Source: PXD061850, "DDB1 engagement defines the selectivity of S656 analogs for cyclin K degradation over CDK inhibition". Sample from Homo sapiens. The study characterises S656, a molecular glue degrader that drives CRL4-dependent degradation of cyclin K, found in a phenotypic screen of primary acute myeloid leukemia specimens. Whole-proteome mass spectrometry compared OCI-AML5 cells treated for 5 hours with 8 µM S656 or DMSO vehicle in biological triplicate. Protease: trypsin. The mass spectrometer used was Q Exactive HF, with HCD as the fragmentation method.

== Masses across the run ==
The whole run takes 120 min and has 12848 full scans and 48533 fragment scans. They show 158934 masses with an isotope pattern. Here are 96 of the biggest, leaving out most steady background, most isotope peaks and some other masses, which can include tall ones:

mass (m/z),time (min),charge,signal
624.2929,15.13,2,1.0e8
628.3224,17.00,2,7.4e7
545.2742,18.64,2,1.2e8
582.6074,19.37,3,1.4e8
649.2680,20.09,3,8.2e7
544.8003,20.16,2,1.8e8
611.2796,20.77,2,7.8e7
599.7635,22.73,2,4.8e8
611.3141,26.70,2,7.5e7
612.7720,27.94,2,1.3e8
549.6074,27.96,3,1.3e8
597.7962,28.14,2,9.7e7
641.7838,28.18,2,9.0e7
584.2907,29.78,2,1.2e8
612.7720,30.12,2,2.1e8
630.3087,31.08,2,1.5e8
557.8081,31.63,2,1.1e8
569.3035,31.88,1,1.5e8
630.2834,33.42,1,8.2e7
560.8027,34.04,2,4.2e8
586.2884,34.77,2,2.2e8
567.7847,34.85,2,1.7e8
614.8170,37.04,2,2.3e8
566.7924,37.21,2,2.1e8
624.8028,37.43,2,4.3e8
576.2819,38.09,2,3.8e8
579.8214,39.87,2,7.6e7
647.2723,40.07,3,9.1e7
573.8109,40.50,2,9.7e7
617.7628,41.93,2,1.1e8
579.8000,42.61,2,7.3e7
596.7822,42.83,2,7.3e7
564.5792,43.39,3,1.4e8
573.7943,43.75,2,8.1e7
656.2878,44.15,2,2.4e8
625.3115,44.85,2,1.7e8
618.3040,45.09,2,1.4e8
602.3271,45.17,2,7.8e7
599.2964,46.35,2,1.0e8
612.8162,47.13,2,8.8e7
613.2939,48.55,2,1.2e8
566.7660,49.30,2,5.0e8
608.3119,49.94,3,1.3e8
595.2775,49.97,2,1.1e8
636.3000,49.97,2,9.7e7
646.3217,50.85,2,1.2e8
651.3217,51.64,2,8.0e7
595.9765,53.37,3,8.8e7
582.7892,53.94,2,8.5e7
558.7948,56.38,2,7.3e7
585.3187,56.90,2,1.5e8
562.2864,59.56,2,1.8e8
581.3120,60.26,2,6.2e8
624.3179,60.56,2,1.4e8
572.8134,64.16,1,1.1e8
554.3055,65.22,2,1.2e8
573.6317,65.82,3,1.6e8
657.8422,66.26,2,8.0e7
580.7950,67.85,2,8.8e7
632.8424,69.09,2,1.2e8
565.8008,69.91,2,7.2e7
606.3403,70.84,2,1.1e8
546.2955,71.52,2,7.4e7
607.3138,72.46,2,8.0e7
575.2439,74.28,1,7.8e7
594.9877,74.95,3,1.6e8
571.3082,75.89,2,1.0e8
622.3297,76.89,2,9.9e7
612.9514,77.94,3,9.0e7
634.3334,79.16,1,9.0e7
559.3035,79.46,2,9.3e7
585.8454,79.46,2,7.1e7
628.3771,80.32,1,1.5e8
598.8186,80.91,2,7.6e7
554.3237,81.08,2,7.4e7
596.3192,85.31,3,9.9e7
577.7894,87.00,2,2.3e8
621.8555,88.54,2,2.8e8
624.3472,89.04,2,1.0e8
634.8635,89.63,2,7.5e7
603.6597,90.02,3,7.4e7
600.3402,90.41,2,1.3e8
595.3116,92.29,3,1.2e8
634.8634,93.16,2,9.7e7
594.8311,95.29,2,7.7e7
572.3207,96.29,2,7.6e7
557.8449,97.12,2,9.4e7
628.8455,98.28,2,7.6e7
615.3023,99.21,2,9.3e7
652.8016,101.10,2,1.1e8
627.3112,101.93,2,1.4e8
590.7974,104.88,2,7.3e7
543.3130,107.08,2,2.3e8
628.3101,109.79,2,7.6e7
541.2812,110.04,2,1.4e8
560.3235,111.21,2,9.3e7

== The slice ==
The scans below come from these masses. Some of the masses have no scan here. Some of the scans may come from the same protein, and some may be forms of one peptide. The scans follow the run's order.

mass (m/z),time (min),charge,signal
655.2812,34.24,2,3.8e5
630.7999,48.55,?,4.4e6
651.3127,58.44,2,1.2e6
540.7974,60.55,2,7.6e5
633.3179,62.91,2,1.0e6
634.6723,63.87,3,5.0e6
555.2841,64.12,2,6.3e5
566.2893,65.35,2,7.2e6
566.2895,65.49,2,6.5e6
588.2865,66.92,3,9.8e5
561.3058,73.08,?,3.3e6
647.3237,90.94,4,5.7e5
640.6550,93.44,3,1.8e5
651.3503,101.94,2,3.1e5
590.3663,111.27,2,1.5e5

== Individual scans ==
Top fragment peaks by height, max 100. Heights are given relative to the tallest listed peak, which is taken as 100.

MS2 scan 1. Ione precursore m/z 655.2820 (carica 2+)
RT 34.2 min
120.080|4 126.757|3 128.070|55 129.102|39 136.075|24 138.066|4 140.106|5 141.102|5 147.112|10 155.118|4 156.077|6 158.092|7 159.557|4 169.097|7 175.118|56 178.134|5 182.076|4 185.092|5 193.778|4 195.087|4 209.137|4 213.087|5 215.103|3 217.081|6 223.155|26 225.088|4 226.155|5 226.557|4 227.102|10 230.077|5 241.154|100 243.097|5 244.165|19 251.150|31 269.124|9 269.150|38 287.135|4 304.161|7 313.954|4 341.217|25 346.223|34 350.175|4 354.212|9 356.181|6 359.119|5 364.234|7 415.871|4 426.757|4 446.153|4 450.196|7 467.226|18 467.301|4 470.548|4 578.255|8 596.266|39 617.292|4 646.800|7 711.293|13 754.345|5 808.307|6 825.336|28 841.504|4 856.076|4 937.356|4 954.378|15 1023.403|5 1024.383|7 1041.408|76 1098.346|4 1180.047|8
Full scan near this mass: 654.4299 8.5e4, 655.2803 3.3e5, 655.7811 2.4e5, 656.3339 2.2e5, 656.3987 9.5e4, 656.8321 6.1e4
Ranking: {"(+26.02)-LESENDEYER": "fairly confident, 85%"}
Source protein: Pre-mRNA-processing factor 6 (PRPF6, O94906)
Fragment matches: 136.075 is imm Y; 140.106 is b1; 158.092 is y1-NH3; 175.118 is y1; 217.081 is internal ES; 230.077 is internal ND; 241.154 is a2; 269.150 is b2; 287.135 is y2-NH3; 304.161 is y2; 356.181 is b3; 359.119 is internal END; 446.153 is internal SEND; 450.196 is y3-NH3; 467.226 is y3; 578.255 is y4-H2O; 596.266 is y4; 711.293 is y5; 808.307 is y6-NH3; 825.336 is y6; 937.356 is y7-NH3; 954.378 is y7; 1023.403 is y8-H2O; 1024.383 is y8-NH3; 1041.408 is y8

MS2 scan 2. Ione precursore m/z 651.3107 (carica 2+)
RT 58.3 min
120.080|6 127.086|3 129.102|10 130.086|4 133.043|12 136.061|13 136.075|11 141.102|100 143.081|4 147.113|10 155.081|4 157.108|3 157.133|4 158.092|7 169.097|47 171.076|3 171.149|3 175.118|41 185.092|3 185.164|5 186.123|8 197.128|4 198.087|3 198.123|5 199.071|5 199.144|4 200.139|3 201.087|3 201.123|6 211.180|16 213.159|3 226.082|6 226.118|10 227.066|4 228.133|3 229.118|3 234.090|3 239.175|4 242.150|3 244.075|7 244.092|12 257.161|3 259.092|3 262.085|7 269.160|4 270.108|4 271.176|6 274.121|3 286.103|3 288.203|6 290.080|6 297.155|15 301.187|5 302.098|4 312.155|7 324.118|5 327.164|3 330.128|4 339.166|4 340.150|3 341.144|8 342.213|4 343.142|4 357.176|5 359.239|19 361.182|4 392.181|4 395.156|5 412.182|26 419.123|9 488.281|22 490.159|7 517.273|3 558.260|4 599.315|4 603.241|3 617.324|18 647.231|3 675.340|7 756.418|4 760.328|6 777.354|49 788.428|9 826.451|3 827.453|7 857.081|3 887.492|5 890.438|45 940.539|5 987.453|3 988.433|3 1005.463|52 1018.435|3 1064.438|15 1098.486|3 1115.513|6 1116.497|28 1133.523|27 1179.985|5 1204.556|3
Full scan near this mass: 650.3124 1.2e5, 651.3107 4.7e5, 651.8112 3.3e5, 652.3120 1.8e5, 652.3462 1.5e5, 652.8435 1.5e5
Ranking: {"(+26.02)-AAQDLC(+57.02)EEALR": "fairly confident, 85%"}
Source protein: Pre-mRNA-processing factor 6 (PRPF6, O94906)
Fragment matches: 133.043 is imm C(cam); 141.102 is a2; 157.108 is y1-H2O; 158.092 is y1-NH3; 169.097 is b2; 175.118 is y1; 201.087 is internal EA; 201.123 is internal DL-CO; 229.118 is internal DL; 244.092 is internal QD; 259.092 is internal EE; 262.085 is internal C(+57.02)E-CO; 269.160 is a3; 271.176 is y2-NH3; 274.121 is internal LC(+57.02); 288.203 is y2; 290.080 is internal C(+57.02)E; 297.155 is b3; 330.128 is internal EEA; 342.213 is y3-NH3; 357.176 is internal QDL; 359.239 is y3; 395.156 is b4-NH3; 412.182 is b4; 419.123 is internal C(+57.02)EE; 488.281 is y4; 490.159 is internal C(+57.02)EEA; 558.260 is y9-H2O++; 599.315 is y5-H2O; 617.324 is y5; 760.328 is y6-NH3; 777.354 is y6; 890.438 is y7; 987.453 is y8-H2O; 988.433 is y8-NH3; 1005.463 is y8; 1115.513 is y9-H2O; 1116.497 is y9-NH3; 1133.523 is y9; 1204.556 is y10

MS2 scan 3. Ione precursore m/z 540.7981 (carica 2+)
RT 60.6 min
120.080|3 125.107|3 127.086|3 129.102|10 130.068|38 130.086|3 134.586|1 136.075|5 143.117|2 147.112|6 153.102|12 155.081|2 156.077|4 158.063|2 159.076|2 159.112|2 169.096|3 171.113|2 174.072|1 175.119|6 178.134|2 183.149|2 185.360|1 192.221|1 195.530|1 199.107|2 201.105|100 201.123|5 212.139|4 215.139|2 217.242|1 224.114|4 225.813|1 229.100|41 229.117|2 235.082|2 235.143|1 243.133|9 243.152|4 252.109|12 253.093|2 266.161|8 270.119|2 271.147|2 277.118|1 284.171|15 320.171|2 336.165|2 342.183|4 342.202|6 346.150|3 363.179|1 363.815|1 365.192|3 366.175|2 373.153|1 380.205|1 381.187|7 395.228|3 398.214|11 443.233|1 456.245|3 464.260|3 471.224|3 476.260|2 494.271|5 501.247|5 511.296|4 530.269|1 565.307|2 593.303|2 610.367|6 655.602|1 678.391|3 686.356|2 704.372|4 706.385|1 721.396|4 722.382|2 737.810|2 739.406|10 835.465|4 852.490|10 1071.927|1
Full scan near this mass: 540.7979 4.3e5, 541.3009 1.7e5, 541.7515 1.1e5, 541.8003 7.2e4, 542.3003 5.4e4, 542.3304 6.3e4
Ranking: {"(+26.02)-AMIEVINHK": "fairly confident, 85%"}
Source protein: Tripeptidyl-peptidase 2 (TPP2, P29144)
Fragment matches: 129.102 is y1-H2O; 130.086 is y1-NH3; 147.112 is y1; 201.105 is a2; 201.123 is internal EV-CO; 215.139 is internal IE-CO; 224.114 is internal NH-CO; 229.100 is b2; 229.117 is internal EV; 243.133 is internal IE; 252.109 is internal NH; 266.161 is y2-H2O; 284.171 is y2; 342.183 is b3; 342.202 is internal IEV; 365.192 is internal INH; 380.205 is y3-H2O; 381.187 is y3-NH3; 398.214 is y3; 443.233 is a4; 456.245 is internal EVIN; 464.260 is internal VINH; 471.224 is b4; 494.271 is y4-NH3; 511.296 is y4; 610.367 is y5; 721.396 is y6-H2O; 722.382 is y6-NH3; 739.406 is y6; 835.465 is y7-NH3; 852.490 is y7

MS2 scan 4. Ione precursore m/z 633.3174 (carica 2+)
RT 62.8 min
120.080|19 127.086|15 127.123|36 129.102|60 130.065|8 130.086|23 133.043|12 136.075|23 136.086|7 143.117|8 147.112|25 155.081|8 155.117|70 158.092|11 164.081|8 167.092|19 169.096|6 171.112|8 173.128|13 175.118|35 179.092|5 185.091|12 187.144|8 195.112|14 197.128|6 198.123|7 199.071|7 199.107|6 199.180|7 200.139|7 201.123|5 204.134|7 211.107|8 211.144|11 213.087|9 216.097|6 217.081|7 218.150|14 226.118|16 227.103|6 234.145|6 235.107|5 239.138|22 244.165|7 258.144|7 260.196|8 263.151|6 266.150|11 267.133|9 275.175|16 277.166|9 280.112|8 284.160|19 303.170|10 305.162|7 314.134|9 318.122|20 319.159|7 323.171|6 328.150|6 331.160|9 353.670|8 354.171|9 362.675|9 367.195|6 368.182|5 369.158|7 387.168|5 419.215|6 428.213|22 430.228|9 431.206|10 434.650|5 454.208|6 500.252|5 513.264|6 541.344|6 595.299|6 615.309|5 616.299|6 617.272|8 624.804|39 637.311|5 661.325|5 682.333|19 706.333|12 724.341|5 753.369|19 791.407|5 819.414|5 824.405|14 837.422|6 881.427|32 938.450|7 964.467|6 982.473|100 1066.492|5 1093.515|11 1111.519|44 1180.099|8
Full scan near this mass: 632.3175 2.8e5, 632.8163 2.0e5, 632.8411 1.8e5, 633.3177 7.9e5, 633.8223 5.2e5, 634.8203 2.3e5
Ranking: {"(+26.02)-KETGAASFLC(+57.02)R": "fairly confident, 90%"}
Source protein: Tripeptidyl-peptidase 2 (TPP2, P29144)
Fragment matches: 120.080 is imm F; 127.123 is a1; 133.043 is imm C(cam); 155.117 is b1; 158.092 is y1-NH3; 175.118 is y1; 235.107 is internal SF; 266.150 is b2-H2O; 267.133 is b2-NH3; 284.160 is b2; 318.122 is y2-NH3; 367.195 is b3-H2O; 368.182 is b3-NH3; 431.206 is y3-NH3; 513.264 is b5; 595.299 is y4; 624.804 is prec-NH3++; 682.333 is y5; 753.369 is y6; 824.405 is y7; 881.427 is y8; 964.467 is y9-H2O; 982.473 is y9; 1093.515 is y10-H2O; 1111.519 is y10

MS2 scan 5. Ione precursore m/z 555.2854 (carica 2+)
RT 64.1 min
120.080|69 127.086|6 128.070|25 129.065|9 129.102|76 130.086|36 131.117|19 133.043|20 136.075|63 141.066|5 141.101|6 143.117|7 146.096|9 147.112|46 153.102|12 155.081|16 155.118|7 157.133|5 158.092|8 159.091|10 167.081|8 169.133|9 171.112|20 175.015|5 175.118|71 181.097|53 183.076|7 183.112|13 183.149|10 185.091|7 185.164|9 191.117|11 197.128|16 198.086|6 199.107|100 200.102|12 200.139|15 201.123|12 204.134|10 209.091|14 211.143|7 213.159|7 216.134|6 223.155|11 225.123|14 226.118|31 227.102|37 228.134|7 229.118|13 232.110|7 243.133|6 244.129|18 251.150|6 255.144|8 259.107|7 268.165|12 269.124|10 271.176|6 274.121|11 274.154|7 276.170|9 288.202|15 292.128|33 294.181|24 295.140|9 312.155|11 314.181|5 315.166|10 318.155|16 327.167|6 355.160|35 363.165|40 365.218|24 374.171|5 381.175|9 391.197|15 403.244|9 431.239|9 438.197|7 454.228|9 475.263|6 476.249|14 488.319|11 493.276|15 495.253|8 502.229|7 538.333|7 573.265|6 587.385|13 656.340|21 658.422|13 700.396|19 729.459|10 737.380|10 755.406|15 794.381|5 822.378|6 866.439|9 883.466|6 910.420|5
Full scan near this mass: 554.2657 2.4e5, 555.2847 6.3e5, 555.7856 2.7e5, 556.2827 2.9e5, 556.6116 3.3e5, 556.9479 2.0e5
Ranking: {"(+26.02)-EAQVYQAFK": "fairly confident, 90%"}
Source protein: Succinate--CoA ligase [GDP-forming] subunit beta, mitochondrial (SUCLG2, Q96I99)
Fragment matches: 120.080 is imm F; 128.070 is a1; 129.102 is y1-H2O; 130.086 is y1-NH3; 136.075 is imm Y; 147.112 is y1; 199.107 is a2; 209.091 is b2-H2O; 227.102 is b2; 276.170 is y2-H2O; 294.181 is y2; 327.167 is a3; 355.160 is b3; 363.165 is internal YQA; 365.218 is y3; 391.197 is internal QVY; 454.228 is b4; 475.263 is y4-H2O; 476.249 is y4-NH3; 493.276 is y4; 656.340 is y5; 755.406 is y6; 866.439 is y7-NH3; 883.466 is y7

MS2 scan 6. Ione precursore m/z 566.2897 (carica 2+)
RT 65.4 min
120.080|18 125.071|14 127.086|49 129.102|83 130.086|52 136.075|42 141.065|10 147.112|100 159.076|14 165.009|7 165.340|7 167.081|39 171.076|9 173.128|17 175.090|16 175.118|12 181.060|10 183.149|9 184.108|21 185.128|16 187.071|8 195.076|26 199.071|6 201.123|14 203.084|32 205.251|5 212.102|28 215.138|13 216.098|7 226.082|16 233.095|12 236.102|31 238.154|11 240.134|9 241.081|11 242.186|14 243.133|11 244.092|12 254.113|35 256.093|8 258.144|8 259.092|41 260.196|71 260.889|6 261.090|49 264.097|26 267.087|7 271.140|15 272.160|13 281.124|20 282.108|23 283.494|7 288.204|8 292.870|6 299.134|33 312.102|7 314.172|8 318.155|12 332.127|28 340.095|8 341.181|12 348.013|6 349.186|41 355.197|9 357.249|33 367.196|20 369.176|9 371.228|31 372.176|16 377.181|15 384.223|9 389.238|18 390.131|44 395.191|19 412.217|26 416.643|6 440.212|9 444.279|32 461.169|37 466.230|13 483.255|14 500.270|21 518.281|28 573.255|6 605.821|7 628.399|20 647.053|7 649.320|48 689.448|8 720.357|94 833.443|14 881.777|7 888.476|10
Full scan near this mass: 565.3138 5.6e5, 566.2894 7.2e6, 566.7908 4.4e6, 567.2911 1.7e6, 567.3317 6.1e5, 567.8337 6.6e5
Ranking: {"(+26.02)-QGSLAMEELK": "fairly confident, 85%"}
Source protein: Leukosialin (SPN, P16150)
Fragment matches: 127.086 is a1; 129.102 is y1-H2O; 130.086 is y1-NH3; 147.112 is y1; 184.108 is a2; 195.076 is b2-NH3; 212.102 is b2; 240.134 is internal GSL-H2O; 242.186 is y2-H2O; 258.144 is internal GSL; 260.196 is y2; 271.140 is a3; 272.160 is internal SLA; 281.124 is b3-H2O; 282.108 is b3-NH3; 299.134 is b3; 332.127 is internal AME; 371.228 is y3-H2O; 372.176 is internal EEL; 384.223 is a4; 389.238 is y3; 390.131 is internal MEE; 395.191 is b4-NH3; 412.217 is b4; 461.169 is internal AMEE; 466.230 is b5-NH3; 483.255 is b5; 500.270 is y4-H2O; 518.281 is y4; 649.320 is y5; 720.357 is y6; 833.443 is y7

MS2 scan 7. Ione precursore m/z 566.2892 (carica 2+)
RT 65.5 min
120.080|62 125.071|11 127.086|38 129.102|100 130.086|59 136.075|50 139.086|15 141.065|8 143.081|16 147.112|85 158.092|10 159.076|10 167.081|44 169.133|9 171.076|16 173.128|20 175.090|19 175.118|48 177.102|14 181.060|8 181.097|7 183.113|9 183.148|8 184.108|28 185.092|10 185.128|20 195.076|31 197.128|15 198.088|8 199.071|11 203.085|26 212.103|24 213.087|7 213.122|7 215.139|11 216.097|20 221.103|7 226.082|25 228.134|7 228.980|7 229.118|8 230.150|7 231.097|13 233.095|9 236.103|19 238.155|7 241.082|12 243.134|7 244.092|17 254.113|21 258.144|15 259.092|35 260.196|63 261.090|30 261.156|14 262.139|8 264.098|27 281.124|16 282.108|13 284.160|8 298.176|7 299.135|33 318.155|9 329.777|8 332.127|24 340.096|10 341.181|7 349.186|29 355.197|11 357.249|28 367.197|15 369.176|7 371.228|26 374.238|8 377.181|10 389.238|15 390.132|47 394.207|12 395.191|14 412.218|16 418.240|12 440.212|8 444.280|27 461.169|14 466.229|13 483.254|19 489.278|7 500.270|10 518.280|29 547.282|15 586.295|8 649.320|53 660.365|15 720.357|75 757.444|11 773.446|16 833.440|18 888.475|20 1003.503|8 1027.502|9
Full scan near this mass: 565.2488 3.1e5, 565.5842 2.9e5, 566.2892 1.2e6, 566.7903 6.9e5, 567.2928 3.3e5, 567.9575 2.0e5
Same precursor as scan 6 and at about the same time. Shared peaks include scan 6's b5, y1, y2, y3, y4, y5, y6 and y7.
Ranking: {"(+26.02)-QGSLAMEELK": "leaning, 75%"}
Source protein: Leukosialin (SPN, P16150), if the peptide is right
Fragment matches: 127.086 is a1; 129.102 is y1-H2O; 130.086 is y1-NH3; 147.112 is y1; 184.108 is a2; 195.076 is b2-NH3; 212.103 is b2; 258.144 is internal GSL; 260.196 is y2; 281.124 is b3-H2O; 282.108 is b3-NH3; 299.135 is b3; 332.127 is internal AME; 371.228 is y3-H2O; 389.238 is y3; 390.132 is internal MEE; 394.207 is b4-H2O; 395.191 is b4-NH3; 412.218 is b4; 461.169 is internal AMEE; 466.229 is b5-NH3; 483.254 is b5; 500.270 is y4-H2O; 518.280 is y4; 649.320 is y5; 720.357 is y6; 833.440 is y7

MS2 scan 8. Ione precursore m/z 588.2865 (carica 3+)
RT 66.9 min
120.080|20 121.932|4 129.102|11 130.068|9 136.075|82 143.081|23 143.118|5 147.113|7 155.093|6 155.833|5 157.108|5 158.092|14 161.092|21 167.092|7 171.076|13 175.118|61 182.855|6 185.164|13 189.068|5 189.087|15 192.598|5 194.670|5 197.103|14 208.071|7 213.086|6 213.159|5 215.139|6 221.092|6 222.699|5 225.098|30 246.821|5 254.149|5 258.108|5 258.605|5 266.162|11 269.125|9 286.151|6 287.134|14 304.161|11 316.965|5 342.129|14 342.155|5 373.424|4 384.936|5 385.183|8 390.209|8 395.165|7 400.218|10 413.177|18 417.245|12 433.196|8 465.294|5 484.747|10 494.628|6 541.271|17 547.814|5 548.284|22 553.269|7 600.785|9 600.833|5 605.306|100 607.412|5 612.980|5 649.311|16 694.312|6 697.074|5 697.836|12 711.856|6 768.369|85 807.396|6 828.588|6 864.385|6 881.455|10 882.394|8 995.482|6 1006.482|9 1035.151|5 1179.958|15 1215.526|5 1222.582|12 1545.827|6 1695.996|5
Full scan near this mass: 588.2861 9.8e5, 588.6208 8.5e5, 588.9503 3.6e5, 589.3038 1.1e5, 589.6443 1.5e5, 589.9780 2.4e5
Ranking: {"STSHKPDEIYGMIER": "confident, 99%"}
Source protein: N(6)-adenosine-methyltransferase catalytic subunit METTL3 (METTL3, Q86U44)
Fragment matches: 136.075 is imm Y; 157.108 is y1-H2O; 158.092 is y1-NH3; 161.092 is a2; 171.076 is b2-H2O; 175.118 is y1; 189.068 is internal GM; 189.087 is b2; 197.103 is internal SH-CO; 213.086 is internal PD; 221.092 is internal YG; 225.098 is internal SH; 258.108 is b3-H2O; 266.162 is internal HK; 286.151 is y2-H2O; 287.134 is y2-NH3; 304.161 is y2; 342.129 is internal PDE; 385.183 is a4; 395.165 is b4-H2O; 400.218 is y3-NH3; 413.177 is b4; 417.245 is y3; 541.271 is b5; 548.284 is y4; 605.306 is y5; 768.369 is y6; 864.385 is b8-H2O; 881.455 is y7; 882.394 is b8; 995.482 is b9; 1222.582 is y10

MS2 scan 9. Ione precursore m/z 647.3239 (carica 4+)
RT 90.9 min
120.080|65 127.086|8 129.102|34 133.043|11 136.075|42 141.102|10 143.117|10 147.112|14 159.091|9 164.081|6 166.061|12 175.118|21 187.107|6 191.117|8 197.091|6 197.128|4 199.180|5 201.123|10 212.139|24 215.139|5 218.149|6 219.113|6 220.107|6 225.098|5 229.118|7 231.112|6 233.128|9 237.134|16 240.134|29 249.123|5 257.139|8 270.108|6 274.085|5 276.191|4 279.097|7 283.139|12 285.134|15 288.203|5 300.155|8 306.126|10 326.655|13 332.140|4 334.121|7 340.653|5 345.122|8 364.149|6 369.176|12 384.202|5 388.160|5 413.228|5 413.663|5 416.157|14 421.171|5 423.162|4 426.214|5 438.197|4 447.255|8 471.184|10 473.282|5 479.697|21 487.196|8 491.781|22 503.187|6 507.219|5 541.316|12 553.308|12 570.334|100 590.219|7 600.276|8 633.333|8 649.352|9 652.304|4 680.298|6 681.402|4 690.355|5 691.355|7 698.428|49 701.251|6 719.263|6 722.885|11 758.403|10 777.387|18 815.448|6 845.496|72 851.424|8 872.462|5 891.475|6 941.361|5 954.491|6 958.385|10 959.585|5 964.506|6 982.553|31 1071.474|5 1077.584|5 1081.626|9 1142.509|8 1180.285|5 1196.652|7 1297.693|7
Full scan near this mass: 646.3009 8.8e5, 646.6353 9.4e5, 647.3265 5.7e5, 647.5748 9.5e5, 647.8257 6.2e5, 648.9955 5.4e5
Ranking: {"(+26.02)-VNESSHYDLAFTDVHFKPGQIR": "fairly confident, 85%"}
Source protein: Tripeptidyl-peptidase 2 (TPP2, P29144)
Fragment matches: 120.080 is imm F; 136.075 is imm Y; 175.118 is y1; 191.117 is internal AF-CO; 201.123 is internal DL-CO; 212.139 is a2; 219.113 is internal AF; 225.098 is internal SH; 229.118 is internal DL; 231.112 is internal FT-H2O; 237.134 is internal VH; 240.134 is b2; 249.123 is internal FT; 257.139 is internal HF-CO; 279.097 is internal YD; 283.139 is internal PGQ; 285.134 is internal HF; 288.203 is y2; 300.155 is internal DLA; 332.140 is b6-NH3++; 340.653 is b6++; 364.149 is internal FTD; 369.176 is b3; 384.202 is internal VHF; 388.160 is internal SHY; 413.228 is internal HFK; 416.157 is internal HYD; 438.197 is b4-H2O; 471.184 is b8-NH3++; 473.282 is y4; 479.697 is b8++; 491.781 is y8++; 503.187 is internal SHYD; 541.316 is y9++; 553.308 is y5-NH3; 570.334 is y5; 649.352 is y11++; 652.304 is a6; 680.298 is b6; 681.402 is y6-NH3; 698.428 is y6; 722.885 is y12++; 758.403 is y13++; 845.496 is y7; 872.462 is y15++; 941.361 is b8-NH3; 958.385 is b8; 982.553 is y8; 1071.474 is b9; 1081.626 is y9; 1142.509 is b10; 1196.652 is y10; 1297.693 is y11

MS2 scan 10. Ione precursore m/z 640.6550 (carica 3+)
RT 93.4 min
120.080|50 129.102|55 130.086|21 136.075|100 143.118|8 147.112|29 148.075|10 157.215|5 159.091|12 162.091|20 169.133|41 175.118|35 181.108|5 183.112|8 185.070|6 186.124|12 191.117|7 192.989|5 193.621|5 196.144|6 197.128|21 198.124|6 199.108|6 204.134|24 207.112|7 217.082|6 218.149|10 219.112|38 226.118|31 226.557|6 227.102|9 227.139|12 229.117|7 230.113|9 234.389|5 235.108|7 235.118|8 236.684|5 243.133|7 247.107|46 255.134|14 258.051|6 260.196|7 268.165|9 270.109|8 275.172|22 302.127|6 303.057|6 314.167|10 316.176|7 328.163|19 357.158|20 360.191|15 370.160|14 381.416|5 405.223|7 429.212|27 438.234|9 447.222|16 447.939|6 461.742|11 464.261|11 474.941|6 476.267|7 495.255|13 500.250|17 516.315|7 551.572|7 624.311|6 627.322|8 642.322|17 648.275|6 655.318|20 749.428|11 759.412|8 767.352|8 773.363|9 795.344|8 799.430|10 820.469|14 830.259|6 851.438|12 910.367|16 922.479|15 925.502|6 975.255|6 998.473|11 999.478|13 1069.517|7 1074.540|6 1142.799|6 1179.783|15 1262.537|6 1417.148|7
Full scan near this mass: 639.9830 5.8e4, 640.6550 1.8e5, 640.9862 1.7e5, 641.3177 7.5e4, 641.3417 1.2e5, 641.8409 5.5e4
Ranking: {"(+26.02)-YGLSAHPVAPQMFGYAGK": "fairly confident, 90%"}
Source protein: Sterol carrier protein 2 (SCP2, P22307)
Fragment matches: 120.080 is imm F; 129.102 is y1-H2O; 130.086 is y1-NH3; 136.075 is imm Y; 147.112 is y1; 162.091 is a1; 169.133 is internal PV-CO; 186.124 is y2-H2O; 197.128 is internal PV; 198.124 is internal PQ-CO; 204.134 is y2; 207.112 is internal YA-CO; 219.112 is a2; 226.118 is internal PQ; 235.108 is internal YA; 235.118 is internal HP; 247.107 is b2; 268.165 is internal PVA; 275.172 is y3; 328.163 is b6++; 357.158 is internal PQM; 360.191 is b3; 405.223 is internal AHPV; 429.212 is b4-H2O; 438.234 is y4; 447.222 is b4; 461.742 is b9++; 495.255 is y5; 500.250 is b5-H2O; 627.322 is a6; 642.322 is y6; 655.318 is b6; 773.363 is y7; 851.438 is b8; 922.479 is b9; 998.473 is y9; 999.478 is y9 13C; 1069.517 is y10

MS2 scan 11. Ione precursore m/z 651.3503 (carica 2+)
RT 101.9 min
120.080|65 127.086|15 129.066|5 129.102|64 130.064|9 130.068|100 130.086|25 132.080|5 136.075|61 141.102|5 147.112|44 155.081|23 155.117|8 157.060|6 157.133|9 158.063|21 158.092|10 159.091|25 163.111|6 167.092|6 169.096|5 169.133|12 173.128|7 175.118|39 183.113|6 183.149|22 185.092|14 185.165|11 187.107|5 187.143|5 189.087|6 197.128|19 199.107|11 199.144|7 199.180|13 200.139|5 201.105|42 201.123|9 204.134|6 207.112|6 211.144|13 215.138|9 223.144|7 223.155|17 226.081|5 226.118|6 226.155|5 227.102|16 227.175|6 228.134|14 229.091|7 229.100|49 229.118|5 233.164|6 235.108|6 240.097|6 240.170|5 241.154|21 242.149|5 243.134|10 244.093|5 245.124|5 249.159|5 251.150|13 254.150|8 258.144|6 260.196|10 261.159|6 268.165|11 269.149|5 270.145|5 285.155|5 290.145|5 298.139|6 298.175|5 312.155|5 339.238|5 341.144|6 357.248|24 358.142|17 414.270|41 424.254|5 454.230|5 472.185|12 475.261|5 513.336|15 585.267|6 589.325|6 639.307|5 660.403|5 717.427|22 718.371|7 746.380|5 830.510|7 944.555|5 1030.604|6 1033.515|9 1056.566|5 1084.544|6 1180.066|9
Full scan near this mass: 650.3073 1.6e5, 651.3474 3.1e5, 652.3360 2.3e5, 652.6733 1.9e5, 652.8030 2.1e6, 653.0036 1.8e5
Ranking: {"(+26.02)-MAENLGFVGPLK": "fairly confident, 90%"}
Source protein: Succinate--CoA ligase [GDP-forming] subunit beta, mitochondrial (SUCLG2, Q96I99)
Fragment matches: 120.080 is imm F; 129.102 is y1-H2O; 130.068 is a1; 130.086 is y1-NH3; 147.112 is y1; 158.063 is b1; 201.105 is a2; 229.100 is b2; 254.150 is internal VGP; 260.196 is y2; 268.165 is internal GPL; 285.155 is internal NLG; 339.238 is y3-H2O; 357.248 is y3; 358.142 is b3; 414.270 is y4; 472.185 is b4; 513.336 is y5; 585.267 is b5; 660.403 is y6; 717.427 is y7; 830.510 is y8; 944.555 is y9; 1056.566 is y10-NH3

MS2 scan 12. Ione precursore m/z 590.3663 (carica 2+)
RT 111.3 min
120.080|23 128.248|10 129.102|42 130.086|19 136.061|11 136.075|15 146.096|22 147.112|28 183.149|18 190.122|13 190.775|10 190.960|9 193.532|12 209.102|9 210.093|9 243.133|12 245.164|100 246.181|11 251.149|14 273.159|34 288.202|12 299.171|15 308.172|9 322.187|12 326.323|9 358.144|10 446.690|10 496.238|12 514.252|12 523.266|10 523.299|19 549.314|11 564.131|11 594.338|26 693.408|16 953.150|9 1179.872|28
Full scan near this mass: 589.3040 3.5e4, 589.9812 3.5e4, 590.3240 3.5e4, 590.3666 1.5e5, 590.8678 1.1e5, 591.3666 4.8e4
Ranking: {"(+26.02)-FVLHAVQLVK": "fairly confident, 85%"}
Source protein: Tripeptidyl-peptidase 2 (TPP2, P29144)
Fragment matches: 120.080 is imm F; 129.102 is y1-H2O; 130.086 is y1-NH3; 146.096 is a1; 147.112 is y1; 209.102 is internal HA; 245.164 is a2; 246.181 is y2; 251.149 is internal LH; 273.159 is b2; 299.171 is internal AVQ; 308.172 is internal HAV; 322.187 is internal LHA; 523.299 is b4; 594.338 is b5; 693.408 is b6

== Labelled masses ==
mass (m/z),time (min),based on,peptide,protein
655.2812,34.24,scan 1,(+26.02)-LESENDEYER,PRPF6
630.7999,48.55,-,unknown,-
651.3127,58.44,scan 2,(+26.02)-AAQDLC(+57.02)EEALR,PRPF6
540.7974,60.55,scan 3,(+26.02)-AMIEVINHK,TPP2
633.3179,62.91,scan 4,(+26.02)-KETGAASFLC(+57.02)R,TPP2
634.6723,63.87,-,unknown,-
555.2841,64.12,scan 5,(+26.02)-EAQVYQAFK,SUCLG2
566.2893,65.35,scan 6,(+26.02)-QGSLAMEELK,SPN
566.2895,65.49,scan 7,(+26.02)-QGSLAMEELK (uncertain),"SPN, if the peptide is right"
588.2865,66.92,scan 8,STSHKPDEIYGMIER,METTL3
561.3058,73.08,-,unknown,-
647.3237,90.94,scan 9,(+26.02)-VNESSHYDLAFTDVHFKPGQIR,TPP2
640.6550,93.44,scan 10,(+26.02)-YGLSAHPVAPQMFGYAGK,SCP2
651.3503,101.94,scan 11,(+26.02)-MAENLGFVGPLK,SUCLG2
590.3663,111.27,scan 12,(+26.02)-FVLHAVQLVK,TPP2

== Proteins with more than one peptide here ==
- Scans 1 and 2: 2 peptides of Pre-mRNA-processing factor 6 (PRPF6, O94906). These scans cover residues 651-660 and 693-703 of its 941 residues.
- Scans 3, 4, 9 and 12: 4 peptides of Tripeptidyl-peptidase 2 (TPP2, P29144). These scans cover residues 19-29, 313-321, 639-660 and 688-697 of its 1249 residues.
- Scans 5 and 11: 2 peptides of Succinate--CoA ligase [GDP-forming] subunit beta, mitochondrial (SUCLG2, Q96I99). These scans cover residues 207-218 and 339-347 of its 432 residues.